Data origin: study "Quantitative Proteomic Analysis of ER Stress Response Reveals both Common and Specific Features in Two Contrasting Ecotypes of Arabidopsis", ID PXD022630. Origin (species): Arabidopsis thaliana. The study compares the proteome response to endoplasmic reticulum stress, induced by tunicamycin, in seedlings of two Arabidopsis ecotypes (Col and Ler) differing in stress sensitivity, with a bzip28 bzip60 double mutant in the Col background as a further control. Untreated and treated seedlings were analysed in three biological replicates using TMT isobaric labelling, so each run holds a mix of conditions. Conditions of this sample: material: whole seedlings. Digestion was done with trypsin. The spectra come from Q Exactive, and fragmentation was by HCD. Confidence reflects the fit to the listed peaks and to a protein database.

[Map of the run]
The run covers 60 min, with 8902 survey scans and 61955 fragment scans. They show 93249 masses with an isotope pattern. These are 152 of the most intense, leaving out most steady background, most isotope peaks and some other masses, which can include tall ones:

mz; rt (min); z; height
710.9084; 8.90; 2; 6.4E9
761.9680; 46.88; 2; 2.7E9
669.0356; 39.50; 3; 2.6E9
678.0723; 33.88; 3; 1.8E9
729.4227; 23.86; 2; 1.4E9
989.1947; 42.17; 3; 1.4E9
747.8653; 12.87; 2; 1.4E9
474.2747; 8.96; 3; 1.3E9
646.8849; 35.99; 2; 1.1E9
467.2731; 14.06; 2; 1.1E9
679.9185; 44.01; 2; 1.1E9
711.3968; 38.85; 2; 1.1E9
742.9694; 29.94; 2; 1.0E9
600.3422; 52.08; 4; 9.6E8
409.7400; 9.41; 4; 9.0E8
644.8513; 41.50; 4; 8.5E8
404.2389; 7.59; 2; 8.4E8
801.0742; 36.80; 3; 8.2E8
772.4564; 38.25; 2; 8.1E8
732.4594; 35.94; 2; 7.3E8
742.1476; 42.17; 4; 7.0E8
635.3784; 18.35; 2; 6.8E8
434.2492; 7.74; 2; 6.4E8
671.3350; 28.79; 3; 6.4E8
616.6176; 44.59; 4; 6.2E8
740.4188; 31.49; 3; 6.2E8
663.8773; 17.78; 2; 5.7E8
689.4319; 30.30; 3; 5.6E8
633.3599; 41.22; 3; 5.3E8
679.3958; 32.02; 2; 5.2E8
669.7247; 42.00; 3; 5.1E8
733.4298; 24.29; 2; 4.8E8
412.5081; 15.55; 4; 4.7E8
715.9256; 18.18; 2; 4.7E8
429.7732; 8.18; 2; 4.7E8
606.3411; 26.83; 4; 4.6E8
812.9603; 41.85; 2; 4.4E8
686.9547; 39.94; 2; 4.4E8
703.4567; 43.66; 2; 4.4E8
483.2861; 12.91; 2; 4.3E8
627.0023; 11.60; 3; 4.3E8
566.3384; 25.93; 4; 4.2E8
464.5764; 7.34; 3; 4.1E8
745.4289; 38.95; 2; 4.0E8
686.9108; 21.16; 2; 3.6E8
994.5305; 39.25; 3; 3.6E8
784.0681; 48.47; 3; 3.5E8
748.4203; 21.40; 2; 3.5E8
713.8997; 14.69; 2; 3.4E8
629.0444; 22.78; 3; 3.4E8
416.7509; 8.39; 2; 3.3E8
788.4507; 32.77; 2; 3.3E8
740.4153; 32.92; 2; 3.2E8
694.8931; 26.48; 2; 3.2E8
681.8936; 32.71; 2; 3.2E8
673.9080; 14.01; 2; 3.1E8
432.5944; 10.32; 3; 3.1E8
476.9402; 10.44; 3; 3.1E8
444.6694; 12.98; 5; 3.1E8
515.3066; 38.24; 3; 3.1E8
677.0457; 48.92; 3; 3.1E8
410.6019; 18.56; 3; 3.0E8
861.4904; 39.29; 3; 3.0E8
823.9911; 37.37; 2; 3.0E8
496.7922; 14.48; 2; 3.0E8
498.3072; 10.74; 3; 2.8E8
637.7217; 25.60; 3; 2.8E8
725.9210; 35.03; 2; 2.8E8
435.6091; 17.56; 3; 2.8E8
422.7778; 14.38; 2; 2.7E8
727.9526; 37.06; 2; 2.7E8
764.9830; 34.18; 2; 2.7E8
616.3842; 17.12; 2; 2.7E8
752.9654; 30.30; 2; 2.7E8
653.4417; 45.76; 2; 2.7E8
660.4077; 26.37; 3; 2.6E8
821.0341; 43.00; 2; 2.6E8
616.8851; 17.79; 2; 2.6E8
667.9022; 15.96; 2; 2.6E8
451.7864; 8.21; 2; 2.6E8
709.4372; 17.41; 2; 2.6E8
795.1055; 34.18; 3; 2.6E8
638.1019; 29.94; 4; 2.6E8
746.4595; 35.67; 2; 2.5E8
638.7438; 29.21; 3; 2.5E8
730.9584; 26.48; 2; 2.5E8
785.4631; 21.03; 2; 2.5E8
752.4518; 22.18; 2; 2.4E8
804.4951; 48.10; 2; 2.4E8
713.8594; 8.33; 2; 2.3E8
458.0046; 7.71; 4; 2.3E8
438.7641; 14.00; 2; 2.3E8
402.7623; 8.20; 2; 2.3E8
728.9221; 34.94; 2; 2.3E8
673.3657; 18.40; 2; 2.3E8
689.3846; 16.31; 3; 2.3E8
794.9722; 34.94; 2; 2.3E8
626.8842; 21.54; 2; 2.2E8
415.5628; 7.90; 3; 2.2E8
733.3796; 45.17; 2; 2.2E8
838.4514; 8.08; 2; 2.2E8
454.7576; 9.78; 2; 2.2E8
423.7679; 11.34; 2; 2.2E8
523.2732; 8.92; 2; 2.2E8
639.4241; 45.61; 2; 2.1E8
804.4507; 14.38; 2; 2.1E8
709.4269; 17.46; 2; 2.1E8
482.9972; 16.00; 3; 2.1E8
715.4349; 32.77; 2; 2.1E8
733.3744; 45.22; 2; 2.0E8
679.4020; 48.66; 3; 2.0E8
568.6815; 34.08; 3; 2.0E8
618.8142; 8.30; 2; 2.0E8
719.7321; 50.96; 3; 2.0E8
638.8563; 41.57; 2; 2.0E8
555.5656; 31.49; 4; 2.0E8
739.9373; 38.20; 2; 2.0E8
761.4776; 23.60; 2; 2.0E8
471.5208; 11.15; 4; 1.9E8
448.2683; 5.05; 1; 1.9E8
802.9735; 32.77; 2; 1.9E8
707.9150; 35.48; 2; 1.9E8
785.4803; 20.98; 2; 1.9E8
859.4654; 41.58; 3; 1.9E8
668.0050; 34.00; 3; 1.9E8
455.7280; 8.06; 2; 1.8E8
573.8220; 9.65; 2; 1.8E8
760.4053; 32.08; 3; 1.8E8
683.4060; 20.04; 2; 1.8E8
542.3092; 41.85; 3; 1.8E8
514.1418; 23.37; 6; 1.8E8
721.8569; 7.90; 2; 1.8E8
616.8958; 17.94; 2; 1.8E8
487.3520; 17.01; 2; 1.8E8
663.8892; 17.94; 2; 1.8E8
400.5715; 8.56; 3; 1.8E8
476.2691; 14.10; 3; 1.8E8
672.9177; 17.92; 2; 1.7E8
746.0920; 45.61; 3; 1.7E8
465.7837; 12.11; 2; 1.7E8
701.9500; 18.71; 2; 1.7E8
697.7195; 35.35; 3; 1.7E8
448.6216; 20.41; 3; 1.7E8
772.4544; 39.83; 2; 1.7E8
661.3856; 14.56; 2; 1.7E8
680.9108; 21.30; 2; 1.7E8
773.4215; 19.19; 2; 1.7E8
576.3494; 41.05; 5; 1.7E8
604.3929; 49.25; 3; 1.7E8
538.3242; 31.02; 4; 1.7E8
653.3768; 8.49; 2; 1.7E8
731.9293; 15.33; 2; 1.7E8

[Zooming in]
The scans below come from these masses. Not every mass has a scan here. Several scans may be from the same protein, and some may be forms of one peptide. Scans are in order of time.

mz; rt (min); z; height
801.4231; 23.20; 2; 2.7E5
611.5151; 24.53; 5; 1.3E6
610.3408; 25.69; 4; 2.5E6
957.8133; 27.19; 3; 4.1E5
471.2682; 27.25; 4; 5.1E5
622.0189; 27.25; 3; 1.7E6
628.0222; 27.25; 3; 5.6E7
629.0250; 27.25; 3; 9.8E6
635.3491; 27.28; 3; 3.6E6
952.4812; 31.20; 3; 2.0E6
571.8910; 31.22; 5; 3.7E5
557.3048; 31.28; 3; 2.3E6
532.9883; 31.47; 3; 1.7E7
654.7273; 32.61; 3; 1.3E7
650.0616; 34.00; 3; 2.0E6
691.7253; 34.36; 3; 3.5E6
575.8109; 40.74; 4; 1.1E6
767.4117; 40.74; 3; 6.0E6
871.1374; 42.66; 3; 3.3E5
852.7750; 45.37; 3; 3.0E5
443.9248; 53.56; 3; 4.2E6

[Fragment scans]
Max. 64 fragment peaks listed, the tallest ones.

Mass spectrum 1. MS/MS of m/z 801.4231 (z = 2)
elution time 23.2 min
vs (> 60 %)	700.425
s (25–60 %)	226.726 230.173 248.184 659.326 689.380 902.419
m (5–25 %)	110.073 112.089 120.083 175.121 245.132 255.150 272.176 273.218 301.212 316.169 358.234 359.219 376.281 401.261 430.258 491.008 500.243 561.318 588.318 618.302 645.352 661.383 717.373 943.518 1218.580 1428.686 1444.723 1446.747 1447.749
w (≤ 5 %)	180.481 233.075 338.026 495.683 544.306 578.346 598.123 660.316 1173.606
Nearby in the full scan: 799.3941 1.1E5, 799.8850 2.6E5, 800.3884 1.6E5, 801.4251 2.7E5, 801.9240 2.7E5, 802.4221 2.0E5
Proposed peptides:
- [TMT6plex]-AENDQDPFAIPR 0.99
From: Ankyrin repeat family protein (At1g04780, Q8GXW8)
Marked peaks:
700.425: y6
230.173: tag ion
902.419: b6
659.326: b4
175.121: y1
316.169: int. PFA
255.150: y2-17
272.176: y2
301.212: b1
430.258: b2
120.083: immonium F
943.518: y8
273.218: a1
245.132: int. PF
112.089: immonium R-17
544.306: b3

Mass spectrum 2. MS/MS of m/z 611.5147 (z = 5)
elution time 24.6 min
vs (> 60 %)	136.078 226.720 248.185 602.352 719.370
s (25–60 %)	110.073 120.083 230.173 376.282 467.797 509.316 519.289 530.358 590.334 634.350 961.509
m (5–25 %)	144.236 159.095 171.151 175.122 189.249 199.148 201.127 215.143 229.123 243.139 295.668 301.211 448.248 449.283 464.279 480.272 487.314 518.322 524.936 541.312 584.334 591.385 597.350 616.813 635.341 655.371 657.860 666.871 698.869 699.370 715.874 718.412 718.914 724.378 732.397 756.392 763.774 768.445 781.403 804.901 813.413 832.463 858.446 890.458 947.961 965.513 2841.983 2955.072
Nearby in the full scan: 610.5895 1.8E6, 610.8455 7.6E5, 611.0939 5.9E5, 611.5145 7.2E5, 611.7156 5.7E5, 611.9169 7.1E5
Proposed peptides:
- [TMT6plex]-AM[Oxidation]AAEIEVVDGPNDEGEM[Oxidation]FTRPGK[TMT6plex] 0.99
From: Cytochrome c1 1, heme protein, mitochondrial (CYC1-1, Q9LK29) (or a close relative)
Marked peaks:
719.370: b5
602.352: y9-64^2+
230.173: tag ion
519.289: b3
634.350: y9^2+
376.282: y1
120.083: immonium F
961.509: b7
590.334: b4
530.358: y3
467.797: y6^2+
509.316: y7-64^2+
832.463: b6
655.371: b5-64
666.871: y10-64^2+
756.392: y11^2+
541.312: y7^2+
858.446: y14-64^2+
781.403: y12-64^2+
890.458: y14^2+
699.370: y10^2+ isotope
698.869: y10^2+
448.248: b2
724.378: y11-64^2+
947.961: y15^2+
804.901: y12-17^2+
301.211: b1
813.413: y12^2+

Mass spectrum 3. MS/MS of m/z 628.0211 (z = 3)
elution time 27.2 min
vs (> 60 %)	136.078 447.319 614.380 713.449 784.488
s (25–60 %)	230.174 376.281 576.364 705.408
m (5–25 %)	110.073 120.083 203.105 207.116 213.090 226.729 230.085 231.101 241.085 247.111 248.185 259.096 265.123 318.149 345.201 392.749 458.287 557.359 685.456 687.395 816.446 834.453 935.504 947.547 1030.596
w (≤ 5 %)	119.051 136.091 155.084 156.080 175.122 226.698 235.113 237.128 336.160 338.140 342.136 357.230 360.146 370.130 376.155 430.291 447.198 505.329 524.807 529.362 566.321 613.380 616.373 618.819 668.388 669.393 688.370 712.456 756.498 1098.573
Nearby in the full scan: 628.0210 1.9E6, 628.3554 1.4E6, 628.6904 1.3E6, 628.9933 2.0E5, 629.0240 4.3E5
Proposed peptides:
- [TMT6plex]-DLVGVAYTEEEAK[TMT6plex] 0.99
From: Cytochrome c1 1, heme protein, mitochondrial (CYC1-1, Q9LK29) (or a close relative)
Marked peaks:
136.078: immonium Y
614.380: b4
784.488: b6
713.449: b5
447.319: y2
376.281: y1
576.364: y3
705.408: y4
230.174: tag ion
458.287: b2
557.359: b3
834.453: y5
231.101: int. TE
685.456: a5
345.201: b1
947.547: b7
241.085: int. EE-18
318.149: int. AYT-18
247.111: int. YT-18
203.105: int. TE-28
935.504: y6
687.395: y4-18
213.090: int. TE-18
259.096: int. EE
1030.596: b8-18
207.116: int. AY-28
816.446: y5-18
265.123: int. YT
360.146: int. TEE
430.291: a2
756.498: a6
237.128: int. YT-28
1098.573: y7
342.136: int. TEE-18
529.362: a3
336.160: int. AYT
235.113: int. AY

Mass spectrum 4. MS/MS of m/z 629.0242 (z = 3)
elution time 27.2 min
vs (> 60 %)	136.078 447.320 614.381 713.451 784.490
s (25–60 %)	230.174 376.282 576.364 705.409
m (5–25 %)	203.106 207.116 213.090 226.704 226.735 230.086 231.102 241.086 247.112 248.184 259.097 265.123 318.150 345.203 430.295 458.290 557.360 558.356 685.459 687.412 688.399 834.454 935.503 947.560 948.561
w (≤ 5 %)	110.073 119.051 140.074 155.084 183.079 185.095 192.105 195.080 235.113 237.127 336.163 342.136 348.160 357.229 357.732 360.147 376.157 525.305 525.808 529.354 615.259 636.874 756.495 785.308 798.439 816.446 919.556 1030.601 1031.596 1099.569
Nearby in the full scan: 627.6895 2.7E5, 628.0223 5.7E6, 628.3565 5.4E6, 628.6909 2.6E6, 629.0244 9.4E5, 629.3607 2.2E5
Proposed peptides:
- [TMT6plex]-DLVGVAYTEEEAK[TMT6plex] via the M+3 peak 0.99
From: Cytochrome c1 1, heme protein, mitochondrial (CYC1-1, Q9LK29) (or a close relative)
Marked peaks:
136.078: immonium Y
614.381: b4
713.451: b5
784.490: b6
447.320: y2
376.282: y1
576.364: y3
230.174: tag ion
705.409: y4
557.360: b3
558.356: y3-18
458.290: b2
231.102: int. TE
247.112: int. YT-18
685.459: a5
834.454: y5
345.203: b1
241.086: int. EE-18
948.561: b7 isotope
318.150: int. AYT-18
203.106: int. TE-28
213.090: int. TE-18
947.560: b7
207.116: int. AY-28
935.503: y6
259.097: int. EE
265.123: int. YT
430.295: a2
816.446: y5-18
237.127: int. YT-28
1031.596: b8-18 isotope
235.113: int. AY
360.147: int. TEE
1030.601: b8-18
756.495: a6
342.136: int. TEE-18
336.163: int. AYT
919.556: a7

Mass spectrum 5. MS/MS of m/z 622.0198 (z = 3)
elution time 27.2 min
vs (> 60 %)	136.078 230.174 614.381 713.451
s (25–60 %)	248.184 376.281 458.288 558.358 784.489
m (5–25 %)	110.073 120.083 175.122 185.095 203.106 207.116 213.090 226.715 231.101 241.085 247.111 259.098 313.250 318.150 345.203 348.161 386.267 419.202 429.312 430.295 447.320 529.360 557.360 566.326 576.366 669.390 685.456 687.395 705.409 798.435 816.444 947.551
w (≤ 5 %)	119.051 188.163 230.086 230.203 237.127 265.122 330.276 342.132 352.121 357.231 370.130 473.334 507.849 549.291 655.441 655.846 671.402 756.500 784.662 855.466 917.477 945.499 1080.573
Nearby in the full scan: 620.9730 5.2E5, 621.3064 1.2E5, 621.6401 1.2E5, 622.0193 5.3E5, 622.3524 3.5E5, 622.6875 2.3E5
Proposed peptides: no peptide assigned

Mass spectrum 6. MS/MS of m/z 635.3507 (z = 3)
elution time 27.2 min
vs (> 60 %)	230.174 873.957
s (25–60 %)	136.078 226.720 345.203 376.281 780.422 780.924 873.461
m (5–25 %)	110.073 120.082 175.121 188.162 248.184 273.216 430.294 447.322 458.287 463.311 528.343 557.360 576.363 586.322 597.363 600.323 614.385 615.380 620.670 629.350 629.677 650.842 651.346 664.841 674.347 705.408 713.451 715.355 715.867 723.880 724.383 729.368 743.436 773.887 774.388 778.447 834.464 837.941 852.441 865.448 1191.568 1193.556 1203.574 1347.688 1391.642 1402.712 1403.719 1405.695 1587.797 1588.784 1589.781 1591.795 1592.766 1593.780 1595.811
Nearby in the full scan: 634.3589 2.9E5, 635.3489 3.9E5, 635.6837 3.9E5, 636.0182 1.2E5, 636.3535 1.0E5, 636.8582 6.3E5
Against scan 3, the neutral mass is about 21.99 Da heavier. Shared peaks include that scan's b2, b3, b4, b5, y1, y2, y3 and y4.
Proposed peptides:
- [TMT6plex]-DLVGVAYTEEEAK[TMT6plex] with a sodium ion in place of a proton (+21.982 Da) (unlocalised) 0.90
From: Cytochrome c1 1, heme protein, mitochondrial (CYC1-1, Q9LK29) (or a close relative)
Marked peaks:
230.174: tag ion
345.203: b1
780.924: y12^2+ isotope
136.078: immonium Y
780.422: y12^2+
376.281: y1
458.287: b2
614.385: b4
447.322: y2
705.408: y4
557.360: b3
674.347: y10^2+
430.294: a2
715.355: y11-17^2+
576.363: y3
724.383: y11^2+ isotope
629.350: p-18^3+
1347.688: y10
723.880: y11^2+
713.451: b5
629.677: p-17^3+
715.867: y11-17^2+ isotope

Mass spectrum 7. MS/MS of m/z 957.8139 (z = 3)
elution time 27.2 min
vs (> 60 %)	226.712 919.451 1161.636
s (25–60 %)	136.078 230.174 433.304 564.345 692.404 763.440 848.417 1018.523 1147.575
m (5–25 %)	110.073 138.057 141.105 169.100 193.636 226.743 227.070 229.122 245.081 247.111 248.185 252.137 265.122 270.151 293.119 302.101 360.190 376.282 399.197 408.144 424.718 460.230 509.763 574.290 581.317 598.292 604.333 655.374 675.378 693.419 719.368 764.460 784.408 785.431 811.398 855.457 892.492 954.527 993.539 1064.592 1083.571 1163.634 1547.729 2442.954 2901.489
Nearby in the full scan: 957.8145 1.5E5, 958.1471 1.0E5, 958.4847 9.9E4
Proposed peptides:
- [TMT6plex]-M[Oxidation]LNDEAVEYEDGVPATEAQMGK[TMT6plex] 0.99
From: Cytochrome c1 1, heme protein, mitochondrial (CYC1-1, Q9LK29)
Marked peaks:
1161.636: y9
919.451: b6
136.078: immonium Y
230.174: tag ion
433.304: y2
564.345: y3
1147.575: b8
763.440: y5
1018.523: b7
692.404: y4
848.417: b5
954.527: b7-64
855.457: b6-64
1083.571: b8-64
655.374: b4-64
581.317: y9^2+
892.492: y6
169.100: int. PA
293.119: int. EY
270.151: int. PAT
993.539: y7
141.105: int. PA-28
376.282: y1
229.122: int. VE
265.122: int. EY-28
399.197: int. PATE
245.081: int. DE
719.368: b4
1547.729: b12-64
1064.592: y8
598.292: int. PATEAQ
227.070: int. DE-18
252.137: int. PAT-18
693.419: y4 isotope
784.408: b5-64
302.101: int. EDG
408.144: int. YED
675.378: y4-17
604.333: b3

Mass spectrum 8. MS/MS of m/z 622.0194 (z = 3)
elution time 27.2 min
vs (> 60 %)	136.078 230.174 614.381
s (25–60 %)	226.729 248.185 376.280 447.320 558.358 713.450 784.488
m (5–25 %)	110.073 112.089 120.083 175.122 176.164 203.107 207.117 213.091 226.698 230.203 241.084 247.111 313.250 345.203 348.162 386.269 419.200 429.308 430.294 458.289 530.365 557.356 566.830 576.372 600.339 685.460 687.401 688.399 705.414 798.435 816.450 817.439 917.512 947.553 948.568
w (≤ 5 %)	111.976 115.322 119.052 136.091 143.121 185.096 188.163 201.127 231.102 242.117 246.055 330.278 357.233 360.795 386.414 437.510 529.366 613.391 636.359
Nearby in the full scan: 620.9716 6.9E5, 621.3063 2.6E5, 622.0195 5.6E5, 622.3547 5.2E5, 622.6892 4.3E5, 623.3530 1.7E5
Proposed peptides: not identified

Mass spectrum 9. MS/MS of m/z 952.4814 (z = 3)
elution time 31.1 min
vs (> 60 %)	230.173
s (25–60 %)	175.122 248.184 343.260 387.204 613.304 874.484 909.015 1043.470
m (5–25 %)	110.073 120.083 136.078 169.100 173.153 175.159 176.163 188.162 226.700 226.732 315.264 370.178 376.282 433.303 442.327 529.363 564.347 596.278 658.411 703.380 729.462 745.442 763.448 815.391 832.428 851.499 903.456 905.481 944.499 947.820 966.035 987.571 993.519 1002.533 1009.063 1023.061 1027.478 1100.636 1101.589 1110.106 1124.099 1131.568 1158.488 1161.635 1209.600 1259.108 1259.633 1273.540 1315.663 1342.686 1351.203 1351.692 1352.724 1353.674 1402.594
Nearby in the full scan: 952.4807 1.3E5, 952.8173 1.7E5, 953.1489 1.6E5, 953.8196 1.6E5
Against scan 7, the neutral mass is about 16.00 Da lighter. The peaks in common include that scan's y1, y2, y3, y5, y7 and y9. Moved by the same mass: scan 7's b4 to 703.380, b5 to 832.428, b6 to 903.456, b7 to 1002.533, b8 to 1131.568.
Proposed peptides:
- [TMT6plex]-MLNDEAVEYEDGVPATEAQMGK[TMT6plex] 0.98
From: Cytochrome c1 1, heme protein, mitochondrial (CYC1-1, Q9LK29)
Marked peaks:
230.173: tag ion
874.484: y6-18
136.078: immonium Y
903.456: b6
1161.635: y9
376.282: y1
433.303: y2
1002.533: b7
1131.568: b8
564.347: y3
993.519: y7
703.380: b4
763.448: y5
832.428: b5
815.391: b5-17

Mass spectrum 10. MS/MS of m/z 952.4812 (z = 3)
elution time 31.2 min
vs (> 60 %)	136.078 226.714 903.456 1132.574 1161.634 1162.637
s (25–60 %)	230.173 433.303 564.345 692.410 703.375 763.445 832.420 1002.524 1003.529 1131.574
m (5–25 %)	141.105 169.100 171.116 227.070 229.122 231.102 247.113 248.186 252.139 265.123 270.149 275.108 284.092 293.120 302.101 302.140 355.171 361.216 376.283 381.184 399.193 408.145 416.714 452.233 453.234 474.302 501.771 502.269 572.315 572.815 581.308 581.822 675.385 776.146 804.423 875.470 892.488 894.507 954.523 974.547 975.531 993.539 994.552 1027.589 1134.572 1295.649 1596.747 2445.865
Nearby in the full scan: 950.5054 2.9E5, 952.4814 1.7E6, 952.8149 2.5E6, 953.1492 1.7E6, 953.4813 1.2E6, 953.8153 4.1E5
The same precursor as scan 9 and at about the same time. Recurring here: that scan's b7, b8, y1, y2, y3, y5, y7 and y9.
Proposed peptides:
- [TMT6plex]-MLNDEAVEYEDGVPATEAQMGK[TMT6plex] 0.99
From: Cytochrome c1 1, heme protein, mitochondrial (CYC1-1, Q9LK29)
Marked peaks:
903.456: b6
136.078: immonium Y
1161.634: y9
1132.574: b8 isotope
433.303: y2
1131.574: b8
1003.529: b7 isotope
832.420: b5
1002.524: b7
230.173: tag ion
703.375: b4
564.345: y3
763.445: y5
692.410: y4
169.100: int. PA
293.120: int. EY
270.149: int. PAT
265.123: int. EY-28
376.283: y1
675.385: y4-17
361.216: b1
399.193: int. PATE
141.105: int. PA-28
229.122: int. VE
892.488: y6
408.145: int. YED
302.140: int. ATE
275.108: int. EY-18
474.302: b2
875.470: y6-17
231.102: int. TE
252.139: int. PAT-18
572.315: y9-18^2+
302.101: int. EDG
284.092: int. EDG-18
993.539: y7
975.531: y7-18
804.423: a5
171.116: int. AV

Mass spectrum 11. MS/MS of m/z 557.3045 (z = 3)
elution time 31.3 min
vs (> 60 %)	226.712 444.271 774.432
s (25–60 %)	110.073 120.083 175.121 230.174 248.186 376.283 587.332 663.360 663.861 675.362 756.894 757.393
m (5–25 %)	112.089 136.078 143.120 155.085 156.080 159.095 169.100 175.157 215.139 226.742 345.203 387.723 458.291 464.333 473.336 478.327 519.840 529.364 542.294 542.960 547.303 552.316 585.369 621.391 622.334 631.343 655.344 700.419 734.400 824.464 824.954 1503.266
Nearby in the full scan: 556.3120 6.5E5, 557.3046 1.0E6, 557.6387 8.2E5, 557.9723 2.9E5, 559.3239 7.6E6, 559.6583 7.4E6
Proposed peptides:
- [TMT6plex]-DIEFSVYDIALR 0.35
- anything else 0.65
From: Pentatricopeptide repeat-containing protein At5g27460 (At5g27460, Q3E911), if the peptide is right
Marked peaks:
230.174: tag ion
175.121: y1
120.083: immonium F
587.332: b3
663.861: y11^2+ isotope
663.360: y11^2+
542.294: y9^2+
734.400: b4
136.078: immonium Y
112.089: immonium R-17
345.203: b1
458.291: b2

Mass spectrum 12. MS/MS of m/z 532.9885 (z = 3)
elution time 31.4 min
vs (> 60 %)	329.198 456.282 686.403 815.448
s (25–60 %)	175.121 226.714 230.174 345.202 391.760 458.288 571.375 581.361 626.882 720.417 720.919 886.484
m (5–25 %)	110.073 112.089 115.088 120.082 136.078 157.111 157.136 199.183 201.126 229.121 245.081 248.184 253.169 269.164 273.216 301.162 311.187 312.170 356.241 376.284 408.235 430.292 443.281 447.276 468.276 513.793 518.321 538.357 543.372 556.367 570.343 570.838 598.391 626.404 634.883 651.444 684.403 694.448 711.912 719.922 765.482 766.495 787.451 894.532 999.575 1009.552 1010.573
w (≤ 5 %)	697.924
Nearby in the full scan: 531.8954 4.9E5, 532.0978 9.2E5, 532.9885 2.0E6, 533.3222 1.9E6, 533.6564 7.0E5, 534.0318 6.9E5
Proposed peptides:
- [TMT6plex]-DLLDEALLRPGR 0.99
From: Vesicle-fusing ATPase (NSF, Q9M0Y8)
Marked peaks:
686.403: b4
456.282: y8^2+
815.448: b5
329.198: y3
391.760: y7^2+
581.361: y5-17
458.288: b2
626.882: y11^2+
175.121: y1
886.484: b6
345.202: b1
230.174: tag ion
571.375: b3
312.170: y3-17
468.276: y4-17
694.448: y6-17
765.482: y7-17
112.089: immonium R-17
1009.552: y9-17
430.292: a2
447.276: y8-18^2+
787.451: a5
570.343: y10^2+
311.187: y3-18
245.081: int. DE
999.575: b7
229.121: int. LD
356.241: y6^2+
634.883: b9^2+
513.793: y9^2+
201.126: int. LD-28
894.532: y8-17
598.391: y5
157.111: y1-18
570.838: y10^2+ isotope
766.495: y7-17 isotope

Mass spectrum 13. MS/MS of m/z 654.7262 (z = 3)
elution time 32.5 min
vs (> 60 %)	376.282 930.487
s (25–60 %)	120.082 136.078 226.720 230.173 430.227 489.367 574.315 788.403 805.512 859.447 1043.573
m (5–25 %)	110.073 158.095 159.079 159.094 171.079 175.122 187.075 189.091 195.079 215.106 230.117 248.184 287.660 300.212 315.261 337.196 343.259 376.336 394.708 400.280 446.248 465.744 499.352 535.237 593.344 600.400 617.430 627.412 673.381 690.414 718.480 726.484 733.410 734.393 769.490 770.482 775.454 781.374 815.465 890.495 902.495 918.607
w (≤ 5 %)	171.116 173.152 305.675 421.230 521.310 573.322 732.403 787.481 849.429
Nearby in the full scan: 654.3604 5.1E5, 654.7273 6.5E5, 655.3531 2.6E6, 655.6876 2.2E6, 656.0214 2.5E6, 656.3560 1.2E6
Proposed peptides:
- [TMT6plex]-SEQVDAALLSTQLK[TMT6plex] via the M+1 peak 0.99
From: Vesicle-fusing ATPase (NSF, Q9M0Y8)
Marked peaks:
930.487: b7
376.282: y1
230.173: tag ion
489.367: y2
859.447: b6
788.403: b5
574.315: b3
805.512: y5
1043.573: b8
617.430: y3
718.480: y4
673.381: b4
902.495: a7
187.075: int. DA
918.607: y6
215.106: int. VD
600.400: y3-17
230.117: int. TQ
171.079: int. ST-18
189.091: int. ST
446.248: b2
159.079: int. DA-28

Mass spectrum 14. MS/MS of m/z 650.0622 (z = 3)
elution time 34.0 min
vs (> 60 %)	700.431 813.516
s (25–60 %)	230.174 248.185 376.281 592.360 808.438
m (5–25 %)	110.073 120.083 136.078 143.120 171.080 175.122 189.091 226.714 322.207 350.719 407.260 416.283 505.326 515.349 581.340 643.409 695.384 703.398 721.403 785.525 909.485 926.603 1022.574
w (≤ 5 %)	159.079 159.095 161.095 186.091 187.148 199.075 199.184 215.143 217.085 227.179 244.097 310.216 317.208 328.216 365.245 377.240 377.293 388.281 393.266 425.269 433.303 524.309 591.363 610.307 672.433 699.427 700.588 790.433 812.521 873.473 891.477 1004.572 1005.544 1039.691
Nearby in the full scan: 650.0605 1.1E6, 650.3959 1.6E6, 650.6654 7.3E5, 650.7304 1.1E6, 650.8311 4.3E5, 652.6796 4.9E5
Proposed peptides:
- [TMT6plex]-SVVQGIILTSESEK[TMT6plex] 0.99
From: Probable sugar phosphate/phosphate translocator At1g12500 (At1g12500, Q9LDH3)
Marked peaks:
700.431: b5
813.516: b6
592.360: y3
376.281: y1
230.174: tag ion
808.438: y5
926.603: b7
909.485: y6
515.349: b3
643.409: b4
505.326: y2
721.403: y4
785.525: a6
1022.574: y7
189.091: int. TS
703.398: y4-18
171.080: int. TS-18
215.143: int. LT
199.184: int. II-28
790.433: y5-18
217.085: int. SE
227.179: int. II
317.208: b1
1039.691: b8
891.477: y6-18
199.075: int. SE-18
186.091: int. QG
1005.544: y7-17
161.095: int. TS-28
187.148: int. LT-28
388.281: a2
1004.572: y7-18
672.433: a5

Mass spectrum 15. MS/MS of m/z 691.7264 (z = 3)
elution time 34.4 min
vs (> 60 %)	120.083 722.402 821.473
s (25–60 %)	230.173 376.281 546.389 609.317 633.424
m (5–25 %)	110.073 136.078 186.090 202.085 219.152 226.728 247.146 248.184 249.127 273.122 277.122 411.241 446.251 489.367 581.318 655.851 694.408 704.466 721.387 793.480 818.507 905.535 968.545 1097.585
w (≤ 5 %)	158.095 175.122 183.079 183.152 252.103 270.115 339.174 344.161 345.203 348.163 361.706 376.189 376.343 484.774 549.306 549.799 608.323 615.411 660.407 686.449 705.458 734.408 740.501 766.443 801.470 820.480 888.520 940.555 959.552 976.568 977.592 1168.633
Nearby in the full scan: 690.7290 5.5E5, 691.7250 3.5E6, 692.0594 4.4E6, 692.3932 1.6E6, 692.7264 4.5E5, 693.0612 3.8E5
Proposed peptides:
- [TMT6plex]-DTYIVFEASNASGIK[TMT6plex] 0.99
From: Vesicle-fusing ATPase (NSF, Q9M0Y8)
Marked peaks:
821.473: b5
120.083: immonium F
722.402: b4
376.281: y1
633.424: y4
609.317: b3
546.389: y3
230.173: tag ion
277.122: int. FE
968.545: b6
704.466: y5
489.367: y2
1097.585: b7
694.408: a4
818.507: y6
249.127: int. FE-28
446.251: b2
905.535: y7
581.318: a3
202.085: int. SN
247.146: int. VF
793.480: a5
136.078: immonium Y
273.122: int. ASN
186.090: int. NA
219.152: int. VF-28
888.520: y7-17
345.203: b1
705.458: y5 isotope
1168.633: b8
158.095: int. NA-28
686.449: y5-18
940.555: a6
801.470: y6-17
959.552: y8-17
344.161: int. ASNA
976.568: y8
615.411: y4-18
376.189: int. VFE
348.163: int. FEA

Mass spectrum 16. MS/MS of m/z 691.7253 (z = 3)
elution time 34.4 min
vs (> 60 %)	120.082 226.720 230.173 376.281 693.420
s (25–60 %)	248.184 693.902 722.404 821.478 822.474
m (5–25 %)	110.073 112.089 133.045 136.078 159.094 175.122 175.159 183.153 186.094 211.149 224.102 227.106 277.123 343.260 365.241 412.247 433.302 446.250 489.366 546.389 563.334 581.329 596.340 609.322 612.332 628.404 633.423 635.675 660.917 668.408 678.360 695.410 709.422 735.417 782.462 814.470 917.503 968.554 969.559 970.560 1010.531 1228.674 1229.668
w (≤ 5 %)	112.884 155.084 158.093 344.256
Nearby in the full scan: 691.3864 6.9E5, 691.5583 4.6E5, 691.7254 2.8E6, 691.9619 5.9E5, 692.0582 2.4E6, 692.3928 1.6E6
The same precursor as scan 15 and at about the same time. The peaks in common include that scan's b3, b4, b5, b6, y1, y2, y3 and y4.
Proposed peptides:
- [TMT6plex]-DTYIVFEASNASGIK[TMT6plex] 0.99
From: Vesicle-fusing ATPase (NSF, Q9M0Y8)
Marked peaks:
120.082: immonium F
230.173: tag ion
376.281: y1
722.404: b4
821.478: b5
609.322: b3
546.389: y3
633.423: y4
136.078: immonium Y
489.366: y2
446.250: b2
969.559: b6 isotope
968.554: b6
814.470: y13^2+
581.329: a3

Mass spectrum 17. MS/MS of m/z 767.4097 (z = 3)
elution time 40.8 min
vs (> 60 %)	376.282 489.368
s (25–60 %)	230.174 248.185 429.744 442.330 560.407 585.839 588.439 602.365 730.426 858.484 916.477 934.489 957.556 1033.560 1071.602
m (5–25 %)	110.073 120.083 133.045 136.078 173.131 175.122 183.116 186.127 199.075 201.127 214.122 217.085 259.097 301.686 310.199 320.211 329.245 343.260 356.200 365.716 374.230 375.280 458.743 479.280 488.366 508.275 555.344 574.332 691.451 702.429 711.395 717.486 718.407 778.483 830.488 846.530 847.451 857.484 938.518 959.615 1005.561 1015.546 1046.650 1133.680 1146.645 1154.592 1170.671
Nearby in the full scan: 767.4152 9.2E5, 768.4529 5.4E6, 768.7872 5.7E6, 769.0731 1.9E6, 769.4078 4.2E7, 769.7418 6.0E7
Proposed peptides:
- [TMT6plex]-PIDYESVISEC[Carbamidomethyl]SMALK[TMT6plex] 0.98
From: Protein CLMP1 (CLMP1, O48802)
Marked peaks:
376.282: y1
489.368: y2
230.174: tag ion
934.489: b6
1033.560: b7
560.407: y3
916.477: b6-18
555.344: b3
847.451: b5
778.483: y5
1146.645: b8
136.078: immonium Y
1015.546: b7-18
691.451: y4
133.045: immonium C(cam)
718.407: b4
938.518: y6
1005.561: a7
1154.592: y8

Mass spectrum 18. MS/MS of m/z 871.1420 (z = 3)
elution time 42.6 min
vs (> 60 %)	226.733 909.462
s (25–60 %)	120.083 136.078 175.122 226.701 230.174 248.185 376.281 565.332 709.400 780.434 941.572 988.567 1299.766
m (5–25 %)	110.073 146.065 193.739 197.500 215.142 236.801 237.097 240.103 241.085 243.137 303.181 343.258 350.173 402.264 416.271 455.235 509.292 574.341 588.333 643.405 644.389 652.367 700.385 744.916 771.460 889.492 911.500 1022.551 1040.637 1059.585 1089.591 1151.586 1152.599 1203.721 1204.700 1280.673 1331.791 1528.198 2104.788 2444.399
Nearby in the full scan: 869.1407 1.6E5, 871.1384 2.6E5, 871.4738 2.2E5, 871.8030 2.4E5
Proposed peptides:
- [TMT6plex]-TAYSQELEEQYVGLQNLIQR 0.99
From: Transcription factor-like protein DPB (DPB, Q9FNY2)
Marked peaks:
909.462: b6
941.572: y8
230.174: tag ion
175.122: y1
136.078: immonium Y
780.434: b5
565.332: b3
771.460: y6
1022.551: b7
1040.637: y9
303.181: y2
652.367: b4
1152.599: b8 isotope
1151.586: b8
416.271: y3
643.405: y5
1331.791: y11
1203.721: y10
1280.673: b9
402.264: b2

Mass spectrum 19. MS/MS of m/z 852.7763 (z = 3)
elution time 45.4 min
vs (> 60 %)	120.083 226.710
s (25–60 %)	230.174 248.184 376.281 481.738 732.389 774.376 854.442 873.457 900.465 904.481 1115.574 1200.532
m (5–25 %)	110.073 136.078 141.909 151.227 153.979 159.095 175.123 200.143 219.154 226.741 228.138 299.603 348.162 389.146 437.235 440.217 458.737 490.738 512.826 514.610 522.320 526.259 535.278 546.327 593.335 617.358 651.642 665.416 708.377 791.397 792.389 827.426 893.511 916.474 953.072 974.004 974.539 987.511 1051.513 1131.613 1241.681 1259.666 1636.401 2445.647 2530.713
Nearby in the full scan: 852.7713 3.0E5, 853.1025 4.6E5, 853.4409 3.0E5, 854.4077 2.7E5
Proposed peptides:
- [TMT6plex]-QSTADM[Oxidation]TAFVQNLLQQMQTR 0.99
From: Heat shock factor-binding protein (HSBP, Q8GW48)
Marked peaks:
120.083: immonium F
230.174: tag ion
774.376: y6-17
732.389: b5
904.481: y7
1259.666: y10
1051.513: b8
791.397: y6
617.358: b4
175.123: y1
987.511: b8-64
1131.613: y9
792.389: y6 isotope
546.327: b3
916.474: b7-64
1241.681: y10-18
535.278: y4

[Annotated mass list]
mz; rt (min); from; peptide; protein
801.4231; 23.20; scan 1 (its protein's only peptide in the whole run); [TMT6plex]-AENDQDPFAIPR; Ankyrin repeat family protein (Q8GXW8) (rests on one peptide)
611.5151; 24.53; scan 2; [TMT6plex]-AM[Oxidation]AAEIEVVDGPNDEGEM[Oxidation]FTRPGK[TMT6plex]; CYC1-1 (or a close relative)
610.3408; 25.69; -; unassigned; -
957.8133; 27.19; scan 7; [TMT6plex]-M[Oxidation]LNDEAVEYEDGVPATEAQMGK[TMT6plex]; CYC1-1
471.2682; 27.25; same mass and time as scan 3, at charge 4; [TMT6plex]-DLVGVAYTEEEAK[TMT6plex]; CYC1-1 (or a close relative)
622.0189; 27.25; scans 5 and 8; unassigned; -
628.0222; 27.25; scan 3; [TMT6plex]-DLVGVAYTEEEAK[TMT6plex]; CYC1-1 (or a close relative)
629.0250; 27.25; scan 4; [TMT6plex]-DLVGVAYTEEEAK[TMT6plex] via the M+3 peak; CYC1-1 (or a close relative)
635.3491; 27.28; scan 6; [TMT6plex]-DLVGVAYTEEEAK[TMT6plex] + a sodium ion in place of a proton (+21.982 Da) (site open); CYC1-1 (or a close relative)
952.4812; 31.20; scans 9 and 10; [TMT6plex]-MLNDEAVEYEDGVPATEAQMGK[TMT6plex]; CYC1-1
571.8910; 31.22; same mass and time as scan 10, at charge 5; [TMT6plex]-MLNDEAVEYEDGVPATEAQMGK[TMT6plex]; CYC1-1
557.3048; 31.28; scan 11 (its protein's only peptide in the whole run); [TMT6plex]-DIEFSVYDIALR (only a guess); At5g27460, if the peptide is right (rests on one peptide)
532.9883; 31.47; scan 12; [TMT6plex]-DLLDEALLRPGR; NSF
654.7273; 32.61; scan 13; [TMT6plex]-SEQVDAALLSTQLK[TMT6plex] via the M+1 peak; NSF
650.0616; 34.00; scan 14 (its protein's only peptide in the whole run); [TMT6plex]-SVVQGIILTSESEK[TMT6plex]; At1g12500 (rests on one peptide)
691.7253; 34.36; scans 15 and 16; [TMT6plex]-DTYIVFEASNASGIK[TMT6plex]; NSF
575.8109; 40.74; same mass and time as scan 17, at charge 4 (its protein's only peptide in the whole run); [TMT6plex]-PIDYESVISEC[Carbamidomethyl]SMALK[TMT6plex]; CLMP1 (rests on one peptide)
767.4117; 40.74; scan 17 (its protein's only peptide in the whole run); [TMT6plex]-PIDYESVISEC[Carbamidomethyl]SMALK[TMT6plex]; CLMP1 (rests on one peptide)
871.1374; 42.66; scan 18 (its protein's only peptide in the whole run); [TMT6plex]-TAYSQELEEQYVGLQNLIQR; DPB (rests on one peptide)
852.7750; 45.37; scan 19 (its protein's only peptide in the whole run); [TMT6plex]-QSTADM[Oxidation]TAFVQNLLQQMQTR; HSBP (rests on one peptide)
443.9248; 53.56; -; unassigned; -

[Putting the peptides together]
- Scans 2, 3, 4, 6, 7, 9 and 10: 3 peptides of Cytochrome c1 1, heme protein, mitochondrial (CYC1-1, Q9LK29). These scans cover residues 116-152 and 229-250 of its 307 residues. 2 of the peptides could also come from a close relative.
- Scans 12, 13, 15 and 16: 3 peptides of Vesicle-fusing ATPase (NSF, Q9M0Y8). These scans cover residues 116-129, 178-192 and 374-385 of its 742 residues.